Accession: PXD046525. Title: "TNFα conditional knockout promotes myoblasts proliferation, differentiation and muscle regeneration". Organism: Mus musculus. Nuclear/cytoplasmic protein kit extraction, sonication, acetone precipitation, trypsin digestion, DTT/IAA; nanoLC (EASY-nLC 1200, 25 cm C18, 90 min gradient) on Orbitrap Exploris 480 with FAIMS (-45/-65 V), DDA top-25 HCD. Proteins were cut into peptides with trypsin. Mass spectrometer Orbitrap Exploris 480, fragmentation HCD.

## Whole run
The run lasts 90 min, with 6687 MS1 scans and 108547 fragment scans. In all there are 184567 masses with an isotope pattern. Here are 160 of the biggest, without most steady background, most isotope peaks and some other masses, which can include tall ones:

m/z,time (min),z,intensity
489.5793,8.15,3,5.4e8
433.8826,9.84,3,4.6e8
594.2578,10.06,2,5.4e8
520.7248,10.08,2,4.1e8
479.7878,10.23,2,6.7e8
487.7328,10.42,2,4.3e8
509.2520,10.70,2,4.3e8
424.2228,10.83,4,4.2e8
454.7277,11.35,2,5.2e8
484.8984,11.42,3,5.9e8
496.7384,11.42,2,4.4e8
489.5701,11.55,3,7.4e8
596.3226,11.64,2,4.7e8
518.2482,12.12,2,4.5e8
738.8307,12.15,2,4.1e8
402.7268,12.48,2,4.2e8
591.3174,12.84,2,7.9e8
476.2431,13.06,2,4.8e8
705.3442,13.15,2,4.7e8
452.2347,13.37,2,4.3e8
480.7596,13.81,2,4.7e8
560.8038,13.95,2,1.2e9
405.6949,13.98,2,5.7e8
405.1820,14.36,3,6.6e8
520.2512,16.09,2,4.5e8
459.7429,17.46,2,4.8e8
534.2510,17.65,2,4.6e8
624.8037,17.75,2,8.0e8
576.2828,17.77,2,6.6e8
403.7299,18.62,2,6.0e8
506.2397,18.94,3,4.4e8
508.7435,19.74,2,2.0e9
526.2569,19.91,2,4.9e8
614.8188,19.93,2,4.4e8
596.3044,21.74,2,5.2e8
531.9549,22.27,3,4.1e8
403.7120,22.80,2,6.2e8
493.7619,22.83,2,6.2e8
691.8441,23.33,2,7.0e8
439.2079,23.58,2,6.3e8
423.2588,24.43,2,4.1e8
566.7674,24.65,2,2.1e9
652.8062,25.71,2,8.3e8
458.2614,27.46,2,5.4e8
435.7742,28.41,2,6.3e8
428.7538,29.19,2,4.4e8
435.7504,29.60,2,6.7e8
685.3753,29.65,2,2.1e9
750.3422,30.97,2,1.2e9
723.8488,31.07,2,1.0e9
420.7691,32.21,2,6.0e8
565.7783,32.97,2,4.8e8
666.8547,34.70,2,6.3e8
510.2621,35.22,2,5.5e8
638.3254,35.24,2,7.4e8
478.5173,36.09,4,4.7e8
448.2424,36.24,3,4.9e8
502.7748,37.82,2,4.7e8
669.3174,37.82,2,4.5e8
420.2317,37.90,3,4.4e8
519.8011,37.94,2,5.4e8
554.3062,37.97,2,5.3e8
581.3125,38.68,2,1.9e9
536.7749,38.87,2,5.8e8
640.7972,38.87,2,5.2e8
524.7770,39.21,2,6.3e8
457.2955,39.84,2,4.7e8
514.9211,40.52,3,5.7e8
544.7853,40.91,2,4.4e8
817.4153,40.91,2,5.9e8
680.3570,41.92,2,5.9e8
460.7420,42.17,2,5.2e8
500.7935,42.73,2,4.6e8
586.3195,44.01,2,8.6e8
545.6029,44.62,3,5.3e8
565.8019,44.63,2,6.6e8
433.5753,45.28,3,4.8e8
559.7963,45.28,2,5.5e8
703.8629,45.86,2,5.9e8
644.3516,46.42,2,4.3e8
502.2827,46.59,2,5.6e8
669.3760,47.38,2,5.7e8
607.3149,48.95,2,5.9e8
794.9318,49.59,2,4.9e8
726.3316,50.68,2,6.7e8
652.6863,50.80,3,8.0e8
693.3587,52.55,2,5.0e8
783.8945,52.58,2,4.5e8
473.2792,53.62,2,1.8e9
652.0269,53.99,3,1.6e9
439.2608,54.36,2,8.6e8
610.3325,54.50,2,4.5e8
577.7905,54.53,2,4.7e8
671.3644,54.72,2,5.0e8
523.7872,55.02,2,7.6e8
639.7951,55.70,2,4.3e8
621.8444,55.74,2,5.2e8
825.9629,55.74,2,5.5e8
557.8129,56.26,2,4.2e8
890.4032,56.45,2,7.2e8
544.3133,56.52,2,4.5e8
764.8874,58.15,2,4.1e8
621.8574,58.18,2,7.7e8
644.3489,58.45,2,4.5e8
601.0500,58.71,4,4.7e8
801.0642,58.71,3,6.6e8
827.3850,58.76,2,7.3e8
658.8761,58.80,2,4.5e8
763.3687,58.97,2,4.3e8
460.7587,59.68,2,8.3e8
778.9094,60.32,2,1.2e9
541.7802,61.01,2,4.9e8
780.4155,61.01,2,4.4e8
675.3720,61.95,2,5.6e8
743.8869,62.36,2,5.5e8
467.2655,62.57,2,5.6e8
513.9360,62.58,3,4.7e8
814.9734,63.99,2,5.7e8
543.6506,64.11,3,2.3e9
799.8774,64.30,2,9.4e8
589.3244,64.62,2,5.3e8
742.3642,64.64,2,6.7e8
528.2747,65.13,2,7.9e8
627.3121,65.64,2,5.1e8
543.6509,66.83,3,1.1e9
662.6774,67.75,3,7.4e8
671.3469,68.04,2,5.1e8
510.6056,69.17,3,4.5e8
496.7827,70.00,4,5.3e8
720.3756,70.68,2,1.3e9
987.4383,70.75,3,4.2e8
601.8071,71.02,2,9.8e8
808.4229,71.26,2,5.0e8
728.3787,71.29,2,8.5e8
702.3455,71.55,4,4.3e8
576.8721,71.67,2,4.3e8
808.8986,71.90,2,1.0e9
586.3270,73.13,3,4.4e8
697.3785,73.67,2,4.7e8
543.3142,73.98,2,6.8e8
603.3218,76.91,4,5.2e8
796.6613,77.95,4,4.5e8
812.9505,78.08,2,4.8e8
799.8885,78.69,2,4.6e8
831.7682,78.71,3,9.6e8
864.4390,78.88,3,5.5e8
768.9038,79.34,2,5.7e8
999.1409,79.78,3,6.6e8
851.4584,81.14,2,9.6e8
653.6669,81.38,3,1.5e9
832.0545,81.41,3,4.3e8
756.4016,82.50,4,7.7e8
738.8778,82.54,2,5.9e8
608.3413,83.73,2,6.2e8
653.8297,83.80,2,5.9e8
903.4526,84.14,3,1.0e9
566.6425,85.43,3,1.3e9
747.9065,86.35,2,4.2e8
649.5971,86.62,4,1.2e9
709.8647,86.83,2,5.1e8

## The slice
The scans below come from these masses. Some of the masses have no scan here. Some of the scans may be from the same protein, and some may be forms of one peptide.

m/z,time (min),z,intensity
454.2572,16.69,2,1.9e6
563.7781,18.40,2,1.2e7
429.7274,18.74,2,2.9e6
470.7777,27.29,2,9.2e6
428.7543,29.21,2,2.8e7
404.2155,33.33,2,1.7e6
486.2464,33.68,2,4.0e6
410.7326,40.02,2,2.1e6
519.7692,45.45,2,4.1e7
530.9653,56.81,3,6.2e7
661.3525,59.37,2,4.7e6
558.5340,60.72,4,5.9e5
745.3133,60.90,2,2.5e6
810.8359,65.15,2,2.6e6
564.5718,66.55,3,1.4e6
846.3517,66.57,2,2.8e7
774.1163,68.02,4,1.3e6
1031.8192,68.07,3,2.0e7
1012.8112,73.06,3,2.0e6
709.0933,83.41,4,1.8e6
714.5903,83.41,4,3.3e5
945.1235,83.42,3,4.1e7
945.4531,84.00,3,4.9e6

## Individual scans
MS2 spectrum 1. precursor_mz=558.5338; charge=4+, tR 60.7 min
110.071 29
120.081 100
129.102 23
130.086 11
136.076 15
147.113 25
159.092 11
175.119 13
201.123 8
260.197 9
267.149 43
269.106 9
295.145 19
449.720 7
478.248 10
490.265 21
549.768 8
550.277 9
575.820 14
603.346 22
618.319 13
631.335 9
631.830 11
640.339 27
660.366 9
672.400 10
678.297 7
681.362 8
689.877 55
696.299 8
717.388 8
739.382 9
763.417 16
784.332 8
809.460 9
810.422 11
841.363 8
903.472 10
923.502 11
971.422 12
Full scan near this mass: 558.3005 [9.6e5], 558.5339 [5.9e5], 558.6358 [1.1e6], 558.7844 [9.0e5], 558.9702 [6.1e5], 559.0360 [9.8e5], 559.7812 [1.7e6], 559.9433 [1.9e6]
Best match: HMGLFDHAAKIEAAC[+57.0215]FATIK
Reliability: high
Source protein: Isocitrate dehydrogenase [NAD] subunit alpha, mitochondrial (Idh3a, Q9D6R2)
Assigned peaks: 110.071 = imm. H, 120.081 = imm. F, 129.102 = y1-H2O, 130.086 = y1-NH3, 147.113 = y1, 260.197 = y2, 269.106 = b2, 739.382 = y6, 810.422 = y7

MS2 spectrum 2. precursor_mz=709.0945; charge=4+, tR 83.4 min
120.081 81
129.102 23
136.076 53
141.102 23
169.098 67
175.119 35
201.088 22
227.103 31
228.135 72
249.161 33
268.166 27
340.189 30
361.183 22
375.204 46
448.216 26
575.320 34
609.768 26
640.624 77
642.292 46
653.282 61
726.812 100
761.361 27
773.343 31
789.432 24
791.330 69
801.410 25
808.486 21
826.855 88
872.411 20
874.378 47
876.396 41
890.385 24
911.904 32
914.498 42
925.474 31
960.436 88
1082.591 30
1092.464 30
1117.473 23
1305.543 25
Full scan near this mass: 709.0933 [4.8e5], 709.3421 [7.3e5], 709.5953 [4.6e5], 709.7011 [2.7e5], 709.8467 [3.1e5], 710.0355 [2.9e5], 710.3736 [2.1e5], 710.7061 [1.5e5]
Best match: LNFLSPELPAVAEFSTNETMGHSADR
Reliability: very high
Source protein: Trifunctional enzyme subunit beta, mitochondrial (Hadhb, Q99JY0)
Assigned peaks: 120.081 = imm. F, 141.102 = PA-CO internal, 169.098 = PA internal, 175.119 = y1, 201.088 = AE internal, 227.103 = PE internal, 228.135 = b2, 268.166 = PAV internal, 340.189 = PEL internal, 361.183 = y3, 375.204 = b3, 448.216 = y4, 575.320 = b5, 609.768 = y11^2, 640.624 = y18^3, 642.292 = y6, 653.282 = y12^2, 726.812 = y13^2, 773.343 = y7, 791.330 = y14^2, 801.410 = b7, 826.855 = y15^2, 874.378 = y8, 876.396 = y16^2, 911.904 = y17^2, 914.498 = b8, 960.436 = y18^2, 1082.591 = b10, 1117.473 = y10, 1305.543 = y12

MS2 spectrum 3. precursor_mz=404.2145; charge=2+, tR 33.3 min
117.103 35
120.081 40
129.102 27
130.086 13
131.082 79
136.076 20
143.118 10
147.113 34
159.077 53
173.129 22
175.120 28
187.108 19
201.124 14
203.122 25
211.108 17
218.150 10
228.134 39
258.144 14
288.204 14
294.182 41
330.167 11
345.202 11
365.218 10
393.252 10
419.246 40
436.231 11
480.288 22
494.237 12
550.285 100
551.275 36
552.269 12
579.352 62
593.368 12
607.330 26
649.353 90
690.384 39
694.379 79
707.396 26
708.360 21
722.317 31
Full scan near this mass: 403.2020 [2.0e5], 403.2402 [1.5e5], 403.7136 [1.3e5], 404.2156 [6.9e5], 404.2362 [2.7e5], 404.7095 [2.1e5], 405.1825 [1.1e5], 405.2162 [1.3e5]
Best match: SAVMMLR
Reliability: very high
Source protein: Isocitrate dehydrogenase [NAD] subunit alpha, mitochondrial (Idh3a, Q9D6R2)
Assigned peaks: 131.082 = a2, 159.077 = b2, 175.120 = y1, 258.144 = b3, 288.204 = y2, 419.246 = y3, 550.285 = y4, 649.353 = y5

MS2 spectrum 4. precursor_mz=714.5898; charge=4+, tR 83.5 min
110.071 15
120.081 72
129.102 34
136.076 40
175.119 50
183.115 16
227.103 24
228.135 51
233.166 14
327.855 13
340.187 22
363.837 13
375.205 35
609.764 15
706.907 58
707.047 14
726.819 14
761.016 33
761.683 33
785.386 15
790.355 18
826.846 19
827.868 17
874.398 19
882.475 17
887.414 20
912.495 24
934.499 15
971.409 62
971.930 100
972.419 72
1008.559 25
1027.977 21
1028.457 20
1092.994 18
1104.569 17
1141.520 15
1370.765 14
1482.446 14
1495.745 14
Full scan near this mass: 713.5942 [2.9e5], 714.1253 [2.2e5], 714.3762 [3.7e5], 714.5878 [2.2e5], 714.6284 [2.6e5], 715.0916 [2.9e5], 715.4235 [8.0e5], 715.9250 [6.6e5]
Best match: not identified

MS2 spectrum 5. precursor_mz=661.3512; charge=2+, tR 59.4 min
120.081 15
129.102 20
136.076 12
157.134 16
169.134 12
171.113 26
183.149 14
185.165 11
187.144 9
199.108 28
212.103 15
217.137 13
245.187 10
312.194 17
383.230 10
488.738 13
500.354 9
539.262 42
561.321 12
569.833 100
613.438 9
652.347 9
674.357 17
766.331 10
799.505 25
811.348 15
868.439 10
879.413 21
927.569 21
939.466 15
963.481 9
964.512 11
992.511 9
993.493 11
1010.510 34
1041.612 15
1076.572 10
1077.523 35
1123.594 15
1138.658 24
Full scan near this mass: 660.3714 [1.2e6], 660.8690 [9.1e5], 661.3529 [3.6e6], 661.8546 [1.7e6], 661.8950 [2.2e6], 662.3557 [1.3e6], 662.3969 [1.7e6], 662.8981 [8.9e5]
Best match: TPIAAGHPSMNLL
Reliability: very high
Source protein: Isocitrate dehydrogenase [NAD] subunit alpha, mitochondrial (Idh3a, Q9D6R2)
Assigned peaks: 171.113 = a2, 199.108 = b2, 245.187 = y2, 312.194 = b3, 383.230 = b4, 539.262 = b11^2, 652.347 = precursor-H2O^2, 674.357 = y6, 868.439 = y8, 939.466 = y9, 963.481 = b10, 992.511 = y10-H2O, 993.493 = y10-NH3, 1010.510 = y10, 1077.523 = b11, 1123.594 = y11

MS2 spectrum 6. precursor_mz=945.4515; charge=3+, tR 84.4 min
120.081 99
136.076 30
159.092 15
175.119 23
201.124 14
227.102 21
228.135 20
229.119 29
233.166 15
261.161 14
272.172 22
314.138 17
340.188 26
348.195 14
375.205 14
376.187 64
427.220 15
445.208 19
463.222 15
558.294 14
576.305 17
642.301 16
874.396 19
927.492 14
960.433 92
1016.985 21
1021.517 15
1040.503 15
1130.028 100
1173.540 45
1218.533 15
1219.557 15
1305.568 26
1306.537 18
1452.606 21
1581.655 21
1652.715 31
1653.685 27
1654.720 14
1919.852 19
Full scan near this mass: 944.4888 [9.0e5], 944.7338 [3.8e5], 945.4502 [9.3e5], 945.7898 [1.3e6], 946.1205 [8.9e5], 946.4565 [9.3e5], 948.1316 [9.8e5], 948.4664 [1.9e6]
Compared with scan 2, the neutral mass is about 0.98 Da heavier. Shared peaks include scan 2's y1, y6, y8, y12 and y18^2. Shifted by that mass: scan 2's b2 to 229.119, b3 to 376.187, b5 to 576.305.
Best match: LN[+0.9840]FLSPELPAVAEFSTNETMGHSADR
Reliability: high
Source protein: Trifunctional enzyme subunit beta, mitochondrial (Hadhb, Q99JY0)
Assigned peaks: 120.081 = imm. F, 175.119 = y1, 201.124 = a2, 227.102 = PE internal, 229.119 = b2, 233.166 = FL-CO internal, 261.161 = FL internal, 314.138 = SPE internal, 340.188 = PEL internal, 348.195 = a3, 376.187 = b3, 427.220 = LSPE internal, 463.222 = N[+0.9840]FLS internal, 558.294 = b5-H2O, 576.305 = b5, 642.301 = y6, 874.396 = y8, 960.433 = y18^2, 1016.985 = y19^2, 1130.028 = y21^2, 1173.540 = y22^2, 1218.533 = y11, 1305.568 = y12, 1452.606 = y13, 1581.655 = y14, 1652.715 = y15, 1919.852 = y18

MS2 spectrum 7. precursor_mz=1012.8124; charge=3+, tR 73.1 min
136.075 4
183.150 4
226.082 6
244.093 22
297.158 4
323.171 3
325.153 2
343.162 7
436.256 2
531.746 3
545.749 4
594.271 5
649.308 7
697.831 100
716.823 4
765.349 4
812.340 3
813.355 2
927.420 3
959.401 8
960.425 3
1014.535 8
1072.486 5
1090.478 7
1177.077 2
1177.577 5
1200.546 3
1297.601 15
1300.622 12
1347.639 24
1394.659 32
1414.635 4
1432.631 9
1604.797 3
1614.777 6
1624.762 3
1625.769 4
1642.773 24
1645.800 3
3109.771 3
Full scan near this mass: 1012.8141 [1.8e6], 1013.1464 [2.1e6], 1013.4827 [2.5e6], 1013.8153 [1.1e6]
Best match: ENVPEDSRPSTGYPLPPQIFNECQYR
Reliability: high
Source protein: Adapter Sh3bgrl (Sh3bgrl, Q9JJU8)
Assigned peaks: 136.075 = imm. Y, 226.082 = b2-H2O, 244.093 = b2, 323.171 = PPQ internal, 325.153 = b3-H2O, 343.162 = b3, 436.256 = LPPQ internal, 649.308 = y10^2, 697.831 = y11^2, 716.823 = b13^2, 765.349 = b14^2, 812.340 = y6, 927.420 = b8, 959.401 = y7, 1072.486 = y8, 1177.077 = y20^2, 1177.577 = y20^2+i, 1200.546 = y9, 1297.601 = y10, 1347.639 = y23^2, 1394.659 = y11, 1414.635 = b13-H2O, 1432.631 = b13, 1604.797 = y13, 1614.777 = a15, 1624.762 = b15-H2O, 1625.769 = b15-H2O+i, 1642.773 = b15

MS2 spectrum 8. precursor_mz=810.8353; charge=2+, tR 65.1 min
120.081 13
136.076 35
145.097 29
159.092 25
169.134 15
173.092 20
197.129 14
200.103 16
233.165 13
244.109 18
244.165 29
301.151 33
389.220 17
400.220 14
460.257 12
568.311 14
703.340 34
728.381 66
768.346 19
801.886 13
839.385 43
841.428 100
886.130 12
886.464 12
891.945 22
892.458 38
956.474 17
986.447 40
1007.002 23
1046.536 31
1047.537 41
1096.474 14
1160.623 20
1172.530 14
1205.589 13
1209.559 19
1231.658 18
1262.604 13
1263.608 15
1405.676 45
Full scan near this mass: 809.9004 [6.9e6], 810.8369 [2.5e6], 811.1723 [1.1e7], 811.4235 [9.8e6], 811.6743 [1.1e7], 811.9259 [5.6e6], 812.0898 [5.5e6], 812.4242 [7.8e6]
Best match: MDSDWFAQNYMGR
Reliability: high
Source protein: Trifunctional enzyme subunit beta, mitochondrial (Hadhb, Q99JY0)
Assigned peaks: 120.081 = imm. F, 136.076 = imm. Y, 159.092 = imm. W, 768.346 = y6, 839.385 = y7, 986.447 = y8, 1172.530 = y9

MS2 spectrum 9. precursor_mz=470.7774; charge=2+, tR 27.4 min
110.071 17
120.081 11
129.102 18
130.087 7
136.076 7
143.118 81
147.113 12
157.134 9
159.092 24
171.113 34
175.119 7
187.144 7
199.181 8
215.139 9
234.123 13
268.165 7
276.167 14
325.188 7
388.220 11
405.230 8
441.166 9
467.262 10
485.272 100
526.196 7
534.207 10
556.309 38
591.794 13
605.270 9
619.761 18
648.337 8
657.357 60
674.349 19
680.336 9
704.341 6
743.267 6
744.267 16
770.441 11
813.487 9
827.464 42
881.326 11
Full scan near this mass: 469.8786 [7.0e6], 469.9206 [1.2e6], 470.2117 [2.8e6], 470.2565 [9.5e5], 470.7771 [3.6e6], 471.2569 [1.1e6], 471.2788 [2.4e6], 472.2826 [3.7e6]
Best match: LGLTAPPGSK
Reliability: very high
Source protein: Adapter Sh3bgrl (Sh3bgrl, Q9JJU8)
Assigned peaks: 129.102 = y1-H2O, 130.087 = y1-NH3, 143.118 = a2, 147.113 = y1, 171.113 = b2, 187.144 = LT-CO internal, 215.139 = LT internal, 388.220 = y4, 405.230 = y9-H2O^2, 467.262 = y5-H2O, 485.272 = y5, 556.309 = y6, 657.357 = y7, 770.441 = y8, 827.464 = y9

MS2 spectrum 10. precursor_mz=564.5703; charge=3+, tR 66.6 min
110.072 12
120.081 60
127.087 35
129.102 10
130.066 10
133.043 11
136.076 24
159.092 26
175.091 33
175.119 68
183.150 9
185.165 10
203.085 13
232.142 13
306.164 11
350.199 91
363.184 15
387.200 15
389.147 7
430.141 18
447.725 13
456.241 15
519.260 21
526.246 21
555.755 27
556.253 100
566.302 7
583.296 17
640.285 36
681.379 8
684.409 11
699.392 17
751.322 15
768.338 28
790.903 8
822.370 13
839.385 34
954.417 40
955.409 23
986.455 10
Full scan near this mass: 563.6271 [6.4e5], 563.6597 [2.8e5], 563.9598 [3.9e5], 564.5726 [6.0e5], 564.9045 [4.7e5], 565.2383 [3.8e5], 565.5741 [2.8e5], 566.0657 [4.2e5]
Best match: AMDSDWFAQNYMGR
Reliability: very high
Source protein: Trifunctional enzyme subunit beta, mitochondrial (Hadhb, Q99JY0)
Assigned peaks: 120.081 = imm. F, 136.076 = imm. Y, 159.092 = imm. W, 175.091 = a2, 175.119 = y1, 203.085 = b2, 232.142 = y2, 363.184 = y3, 389.147 = SDW internal, 526.246 = y4, 640.285 = y5, 751.322 = y6-NH3, 839.385 = y7, 986.455 = y8

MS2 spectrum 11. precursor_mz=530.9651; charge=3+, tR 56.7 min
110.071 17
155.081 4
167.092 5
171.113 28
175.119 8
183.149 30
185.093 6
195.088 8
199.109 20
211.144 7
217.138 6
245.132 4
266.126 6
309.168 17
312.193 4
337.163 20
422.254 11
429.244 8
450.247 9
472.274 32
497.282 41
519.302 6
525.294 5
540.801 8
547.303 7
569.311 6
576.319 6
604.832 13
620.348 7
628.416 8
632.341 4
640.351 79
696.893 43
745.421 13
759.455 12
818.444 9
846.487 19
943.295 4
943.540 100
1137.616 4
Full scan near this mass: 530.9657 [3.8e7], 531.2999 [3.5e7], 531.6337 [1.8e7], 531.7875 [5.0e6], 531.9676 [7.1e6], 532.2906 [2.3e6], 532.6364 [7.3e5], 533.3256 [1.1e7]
Compared with scan 5, this peptide measures about 269.19 Da heavier. Recurring here: scan 5's b2 and b3. Moved by the same mass: scan 5's y6 to 943.540 (y8 here), y8 to 1137.616 (y10 here).
Best match: TPIAAGHPSMNLLLR
Reliability: very high
Source protein: Isocitrate dehydrogenase [NAD] subunit alpha, mitochondrial (Idh3a, Q9D6R2)
Assigned peaks: 110.071 = imm. H, 167.092 = GH-CO internal, 171.113 = a2, 175.119 = y1, 183.149 = PI-CO internal, 185.093 = PS internal, 195.088 = GH internal, 199.109 = b2, 211.144 = PI internal, 266.126 = AGH internal, 312.193 = b3, 337.163 = AAGH internal, 472.274 = y8^2, 497.282 = y14^3, 525.294 = precursor-NH3^3, 540.801 = y9^2, 547.303 = PIAAGH internal, 569.311 = y10^2, 604.832 = y11^2, 628.416 = y5, 640.351 = y12^2, 696.893 = y13^2, 745.421 = y14^2, 759.455 = y6, 846.487 = y7, 943.540 = y8, 1137.616 = y10

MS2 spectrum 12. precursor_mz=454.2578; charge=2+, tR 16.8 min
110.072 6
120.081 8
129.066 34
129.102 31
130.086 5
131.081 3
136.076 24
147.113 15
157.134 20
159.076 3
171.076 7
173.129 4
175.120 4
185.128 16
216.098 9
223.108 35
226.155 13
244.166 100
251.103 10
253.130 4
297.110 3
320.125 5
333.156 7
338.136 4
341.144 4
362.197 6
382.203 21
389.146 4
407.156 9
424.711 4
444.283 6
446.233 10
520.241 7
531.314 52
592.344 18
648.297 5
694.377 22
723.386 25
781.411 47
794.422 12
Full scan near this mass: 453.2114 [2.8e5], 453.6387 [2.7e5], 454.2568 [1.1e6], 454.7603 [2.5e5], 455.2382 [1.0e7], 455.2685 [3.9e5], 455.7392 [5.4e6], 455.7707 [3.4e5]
Best match: LAMGYKPK
Reliability: very high
Source protein: Trifunctional enzyme subunit beta, mitochondrial (Hadhb, Q99JY0)
Assigned peaks: 129.102 = y1-H2O, 130.086 = y1-NH3, 136.076 = imm. Y, 147.113 = y1, 157.134 = a2, 185.128 = b2, 226.155 = y2-H2O, 244.166 = y2, 362.197 = y6^2, 592.344 = y5, 723.386 = y6, 794.422 = y7

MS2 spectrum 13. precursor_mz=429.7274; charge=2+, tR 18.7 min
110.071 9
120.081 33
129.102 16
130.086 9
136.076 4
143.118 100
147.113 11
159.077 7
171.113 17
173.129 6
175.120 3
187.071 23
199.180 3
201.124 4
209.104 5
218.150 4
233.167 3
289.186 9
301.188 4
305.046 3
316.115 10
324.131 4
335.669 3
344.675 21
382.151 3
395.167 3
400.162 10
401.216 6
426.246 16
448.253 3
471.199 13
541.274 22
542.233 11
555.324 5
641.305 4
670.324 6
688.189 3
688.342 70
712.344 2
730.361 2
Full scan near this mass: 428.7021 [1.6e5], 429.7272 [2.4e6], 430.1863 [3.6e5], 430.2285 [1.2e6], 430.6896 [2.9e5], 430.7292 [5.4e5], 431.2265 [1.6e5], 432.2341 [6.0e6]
Best match: GLFDHAAK
Reliability: very high
Source protein: Isocitrate dehydrogenase [NAD] subunit alpha, mitochondrial (Idh3a, Q9D6R2)
Assigned peaks: 110.071 = imm. H, 120.081 = imm. F, 129.102 = y1-H2O, 130.086 = y1-NH3, 143.118 = a2, 147.113 = y1, 171.113 = b2, 201.124 = y2-NH3, 209.104 = HA internal, 218.150 = y2, 289.186 = y3, 324.131 = DHA internal, 335.669 = y6-H2O^2, 344.675 = y6^2, 395.167 = DHAA internal, 400.162 = FDH internal, 401.216 = y7^2, 426.246 = y4, 471.199 = FDHA internal, 541.274 = y5, 641.305 = b6, 688.342 = y6, 712.344 = b7

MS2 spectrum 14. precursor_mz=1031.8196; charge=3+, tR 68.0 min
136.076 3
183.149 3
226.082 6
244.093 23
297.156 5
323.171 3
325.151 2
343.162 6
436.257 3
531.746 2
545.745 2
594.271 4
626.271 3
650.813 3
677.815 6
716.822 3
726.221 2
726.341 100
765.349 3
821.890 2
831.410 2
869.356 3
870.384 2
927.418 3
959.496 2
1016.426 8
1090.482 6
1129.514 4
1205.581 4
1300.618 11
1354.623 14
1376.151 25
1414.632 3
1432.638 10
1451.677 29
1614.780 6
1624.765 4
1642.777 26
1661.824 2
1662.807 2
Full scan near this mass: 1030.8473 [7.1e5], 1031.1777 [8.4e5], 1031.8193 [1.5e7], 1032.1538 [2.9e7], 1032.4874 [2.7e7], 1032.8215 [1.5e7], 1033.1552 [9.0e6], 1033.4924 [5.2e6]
Against scan 7, this peptide measures about 57.02 Da heavier. Shared peaks include scan 7's b2, b3, b8, b13, b13^2, b14^2 and b15. Moved by the same mass, divided by the ion's charge: that scan's y6 to 869.356, y7 to 1016.426, y8 to 1129.514, y10 to 1354.623, y10^2 to 677.815.
Best match: ENVPEDSRPSTGYPLPPQIFNEC[+57.0215]QYR
Reliability: high
Source protein: Adapter Sh3bgrl (Sh3bgrl, Q9JJU8)
Assigned peaks: 136.076 = imm. Y, 226.082 = b2-H2O, 244.093 = b2, 323.171 = PPQ internal, 325.151 = b3-H2O, 343.162 = b3, 436.257 = LPPQ internal, 626.271 = y4, 677.815 = y10^2, 716.822 = b13^2, 726.341 = y11^2, 765.349 = b14^2, 821.890 = b15^2, 831.410 = y13^2, 869.356 = y6, 927.418 = b8, 1016.426 = y7, 1129.514 = y8, 1205.581 = y20^2, 1354.623 = y10, 1376.151 = y23^2, 1414.632 = b13-H2O, 1432.638 = b13, 1451.677 = y11, 1614.780 = a15, 1624.765 = b15-H2O, 1642.777 = b15, 1661.824 = y13

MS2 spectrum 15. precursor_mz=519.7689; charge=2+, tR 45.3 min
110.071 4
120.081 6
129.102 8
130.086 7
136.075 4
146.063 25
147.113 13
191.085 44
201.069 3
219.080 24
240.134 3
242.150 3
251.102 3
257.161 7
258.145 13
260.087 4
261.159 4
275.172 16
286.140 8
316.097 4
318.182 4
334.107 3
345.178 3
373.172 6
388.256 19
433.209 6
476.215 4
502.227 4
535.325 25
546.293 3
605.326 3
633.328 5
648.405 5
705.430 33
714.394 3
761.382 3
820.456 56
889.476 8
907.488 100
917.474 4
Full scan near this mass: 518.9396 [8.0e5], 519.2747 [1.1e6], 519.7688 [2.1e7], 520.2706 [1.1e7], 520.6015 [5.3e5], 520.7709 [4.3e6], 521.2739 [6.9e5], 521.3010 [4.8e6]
Best match: MSDGLFLQK
Reliability: very high
Source protein: Isocitrate dehydrogenase [NAD] subunit alpha, mitochondrial (Idh3a, Q9D6R2)
Assigned peaks: 120.081 = imm. F, 129.102 = y1-H2O, 130.086 = y1-NH3, 147.113 = y1, 191.085 = a2, 201.069 = b2-H2O, 219.080 = b2, 242.150 = LQ internal, 257.161 = y2-H2O, 258.145 = y2-NH3, 260.087 = SDG internal, 261.159 = LF internal, 275.172 = y2, 286.140 = DGL internal, 316.097 = b3-H2O, 318.182 = GLF internal, 334.107 = b3, 373.172 = SDGL internal, 388.256 = y3, 433.209 = DGLF internal, 535.325 = y4, 648.405 = y5, 705.430 = y6, 820.456 = y7, 889.476 = y8-H2O, 907.488 = y8

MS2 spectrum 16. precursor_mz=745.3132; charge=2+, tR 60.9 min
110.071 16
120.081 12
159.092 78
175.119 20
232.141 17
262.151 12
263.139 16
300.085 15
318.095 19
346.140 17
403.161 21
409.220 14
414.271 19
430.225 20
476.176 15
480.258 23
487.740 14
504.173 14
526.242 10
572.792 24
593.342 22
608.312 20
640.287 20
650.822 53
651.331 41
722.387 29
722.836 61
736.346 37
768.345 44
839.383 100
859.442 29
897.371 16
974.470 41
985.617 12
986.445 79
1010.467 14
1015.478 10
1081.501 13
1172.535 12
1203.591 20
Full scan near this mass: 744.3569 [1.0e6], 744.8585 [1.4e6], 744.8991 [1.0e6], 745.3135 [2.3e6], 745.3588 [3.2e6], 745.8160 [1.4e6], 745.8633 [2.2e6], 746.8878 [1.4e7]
Compared with scan 8, the neutral mass is about 131.04 Da lighter. Recurring here: scan 8's y6, y7, y8 and y9.
Best match: DSDWFAQNYMGR
Reliability: very high
Source protein: Trifunctional enzyme subunit beta, mitochondrial (Hadhb, Q99JY0)
Assigned peaks: 120.081 = imm. F, 159.092 = imm. W, 175.119 = y1, 232.141 = y2, 300.085 = b3-H2O, 318.095 = b3, 476.176 = a4, 504.173 = b4, 526.242 = y4, 640.287 = y5, 768.345 = y6, 839.383 = y7, 986.445 = y8, 1172.535 = y9

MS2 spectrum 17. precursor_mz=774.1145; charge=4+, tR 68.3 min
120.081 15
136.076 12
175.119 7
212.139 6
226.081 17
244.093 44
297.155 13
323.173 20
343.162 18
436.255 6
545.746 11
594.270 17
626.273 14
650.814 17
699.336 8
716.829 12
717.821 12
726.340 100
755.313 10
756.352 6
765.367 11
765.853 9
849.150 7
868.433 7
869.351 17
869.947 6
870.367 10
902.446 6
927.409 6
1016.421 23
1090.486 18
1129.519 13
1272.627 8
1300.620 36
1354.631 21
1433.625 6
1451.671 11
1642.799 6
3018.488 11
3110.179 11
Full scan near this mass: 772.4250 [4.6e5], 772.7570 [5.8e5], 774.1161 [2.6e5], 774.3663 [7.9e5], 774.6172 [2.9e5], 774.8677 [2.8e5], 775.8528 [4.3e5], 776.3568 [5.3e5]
Same neutral mass as scan 14, in a different charge state and at about the same time. Recurring here: that scan's b15, y4, y6, y7, y8, y10, y11 and y11^2.
Best match: ENVPEDSRPSTGYPLPPQIFNEC[+57.0215]QYR
Reliability: high
Source protein: Adapter Sh3bgrl (Sh3bgrl, Q9JJU8)
Assigned peaks: 120.081 = imm. F, 136.076 = imm. Y, 175.119 = y1, 226.081 = b2-H2O, 244.093 = b2, 323.173 = PPQ internal, 343.162 = b3, 436.255 = LPPQ internal, 626.273 = y4, 716.829 = b13^2, 717.821 = y11-NH3^2, 726.340 = y11^2, 755.313 = y5, 756.352 = b14-H2O^2, 869.351 = y6, 927.409 = b8, 1016.421 = y7, 1129.519 = y8, 1354.631 = y10, 1451.671 = y11, 1642.799 = b15

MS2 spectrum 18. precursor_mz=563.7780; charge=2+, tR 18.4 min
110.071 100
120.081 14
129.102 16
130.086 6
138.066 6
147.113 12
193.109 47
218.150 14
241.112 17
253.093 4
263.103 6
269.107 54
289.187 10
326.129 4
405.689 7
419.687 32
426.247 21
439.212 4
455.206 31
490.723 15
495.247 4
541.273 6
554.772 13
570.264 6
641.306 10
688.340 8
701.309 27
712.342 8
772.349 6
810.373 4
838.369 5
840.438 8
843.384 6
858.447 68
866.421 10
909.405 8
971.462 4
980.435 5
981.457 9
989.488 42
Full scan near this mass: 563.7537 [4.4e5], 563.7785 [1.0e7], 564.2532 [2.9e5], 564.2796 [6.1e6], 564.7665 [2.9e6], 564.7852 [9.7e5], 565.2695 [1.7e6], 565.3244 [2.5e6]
Relative to scan 13, the neutral mass is about 268.10 Da heavier. Recurring here: that scan's y1, y2, y3, y4, y5 and y6. Moved by the same mass: that scan's b2 to 439.212 (b4 here), b6 to 909.405 (b8 here), b7 to 980.435 (b9 here).
Best match: HMGLFDHAAK
Reliability: very high
Source protein: Isocitrate dehydrogenase [NAD] subunit alpha, mitochondrial (Idh3a, Q9D6R2)
Assigned peaks: 110.071 = imm. H, 120.081 = imm. F, 129.102 = y1-H2O, 130.086 = y1-NH3, 147.113 = y1, 218.150 = y2, 241.112 = a2, 253.093 = DH internal, 263.103 = FD internal, 269.107 = b2, 289.187 = y3, 326.129 = b3, 419.687 = b7^2, 426.247 = y4, 439.212 = b4, 455.206 = b8^2, 490.723 = b9^2, 495.247 = y9^2, 541.273 = y5, 554.772 = precursor-H2O^2, 688.340 = y6, 701.309 = b6, 810.373 = a7, 838.369 = b7, 840.438 = y8-H2O, 858.447 = y8, 909.405 = b8, 980.435 = b9, 989.488 = y9

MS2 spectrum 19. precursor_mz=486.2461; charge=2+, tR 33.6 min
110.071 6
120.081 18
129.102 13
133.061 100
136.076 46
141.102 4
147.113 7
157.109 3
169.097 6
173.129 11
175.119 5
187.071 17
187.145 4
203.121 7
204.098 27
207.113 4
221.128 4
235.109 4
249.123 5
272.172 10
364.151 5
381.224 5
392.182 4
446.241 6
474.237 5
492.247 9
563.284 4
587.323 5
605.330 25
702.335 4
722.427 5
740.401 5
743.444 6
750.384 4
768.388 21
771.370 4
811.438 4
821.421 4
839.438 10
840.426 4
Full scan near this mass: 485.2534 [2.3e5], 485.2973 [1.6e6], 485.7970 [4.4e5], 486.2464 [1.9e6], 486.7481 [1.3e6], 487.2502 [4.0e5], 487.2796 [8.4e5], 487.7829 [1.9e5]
Best match: KTFDLYAN
Reliability: high
Source protein: Isocitrate dehydrogenase [NAD] subunit alpha, mitochondrial (Idh3a, Q9D6R2)
Assigned peaks: 120.081 = imm. F, 133.061 = y1, 136.076 = imm. Y, 187.071 = y2-NH3, 204.098 = y2, 207.113 = YA-CO internal, 221.128 = TF-CO internal, 235.109 = YA internal, 249.123 = TF internal, 364.151 = TFD internal, 392.182 = DLY internal, 474.237 = b4-H2O, 492.247 = b4, 587.323 = b5-H2O, 605.330 = b5, 740.401 = a6, 750.384 = b6-H2O, 768.388 = b6, 811.438 = a7, 821.421 = b7-H2O, 839.438 = b7

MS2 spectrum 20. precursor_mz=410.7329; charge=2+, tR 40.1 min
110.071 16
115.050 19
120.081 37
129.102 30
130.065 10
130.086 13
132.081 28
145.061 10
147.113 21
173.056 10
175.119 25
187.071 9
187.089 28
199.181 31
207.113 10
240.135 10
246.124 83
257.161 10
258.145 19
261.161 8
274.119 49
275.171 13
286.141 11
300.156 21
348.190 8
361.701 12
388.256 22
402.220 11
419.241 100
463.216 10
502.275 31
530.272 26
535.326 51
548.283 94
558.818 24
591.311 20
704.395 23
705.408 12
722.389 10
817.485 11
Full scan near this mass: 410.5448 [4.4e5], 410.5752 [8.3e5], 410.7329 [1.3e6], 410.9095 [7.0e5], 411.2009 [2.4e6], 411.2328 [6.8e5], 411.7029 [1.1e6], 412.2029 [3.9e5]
Relative to scan 15, this peptide measures about 218.07 Da lighter. Shared peaks include scan 15's y1, y2, y3 and y4.
Best match: DGLFLQK
Reliability: very high
Source protein: Isocitrate dehydrogenase [NAD] subunit alpha, mitochondrial (Idh3a, Q9D6R2)
Assigned peaks: 120.081 = imm. F, 129.102 = y1-H2O, 130.086 = y1-NH3, 145.061 = a2, 147.113 = y1, 173.056 = b2, 257.161 = y2-H2O, 258.145 = a3, 275.171 = y2, 286.141 = b3, 388.256 = y3, 402.220 = precursor-NH3^2, 535.326 = y4

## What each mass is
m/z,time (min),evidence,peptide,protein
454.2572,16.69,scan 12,LAMGYKPK,Hadhb
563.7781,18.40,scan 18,HMGLFDHAAK,Idh3a
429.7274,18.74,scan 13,GLFDHAAK,Idh3a
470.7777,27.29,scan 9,LGLTAPPGSK,Sh3bgrl
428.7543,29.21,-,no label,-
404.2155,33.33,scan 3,SAVMMLR,Idh3a
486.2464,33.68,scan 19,KTFDLYAN,Idh3a
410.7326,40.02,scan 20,DGLFLQK,Idh3a
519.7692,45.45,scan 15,MSDGLFLQK,Idh3a
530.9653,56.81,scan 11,TPIAAGHPSMNLLLR,Idh3a
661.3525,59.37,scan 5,TPIAAGHPSMNLL,Idh3a
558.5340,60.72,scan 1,HMGLFDHAAKIEAAC[+57.0215]FATIK,Idh3a
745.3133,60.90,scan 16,DSDWFAQNYMGR,Hadhb
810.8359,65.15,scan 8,MDSDWFAQNYMGR,Hadhb
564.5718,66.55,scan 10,AMDSDWFAQNYMGR,Hadhb
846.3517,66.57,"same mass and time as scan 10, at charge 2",AMDSDWFAQNYMGR,Hadhb
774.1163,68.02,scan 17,ENVPEDSRPSTGYPLPPQIFNEC[+57.0215]QYR,Sh3bgrl
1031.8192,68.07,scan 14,ENVPEDSRPSTGYPLPPQIFNEC[+57.0215]QYR,Sh3bgrl
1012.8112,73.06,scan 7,ENVPEDSRPSTGYPLPPQIFNECQYR,Sh3bgrl
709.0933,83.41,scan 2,LNFLSPELPAVAEFSTNETMGHSADR,Hadhb
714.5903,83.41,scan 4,no label,-
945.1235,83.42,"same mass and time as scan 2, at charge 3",LNFLSPELPAVAEFSTNETMGHSADR,Hadhb
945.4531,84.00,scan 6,LN[+0.9840]FLSPELPAVAEFSTNETMGHSADR,Hadhb

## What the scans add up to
- Scans 1, 3, 5, 11, 13, 15, 18, 19 and 20: 9 peptides of Isocitrate dehydrogenase [NAD] subunit alpha, mitochondrial (Idh3a, Q9D6R2). These scans cover residues 101-123, 206-214 and 310-336 of its 366 residues.
- Scans 2, 6, 8, 10, 12 and 16: 5 peptides of Trifunctional enzyme subunit beta, mitochondrial (Hadhb, Q99JY0). These scans cover residues 205-230, 328-335 and 393-406 of its 475 residues.
- Scans 7, 9, 14 and 17: 2 peptides of Adapter Sh3bgrl (Sh3bgrl, Q9JJU8). These scans cover residues 51-76 and 95-104 of its 114 residues.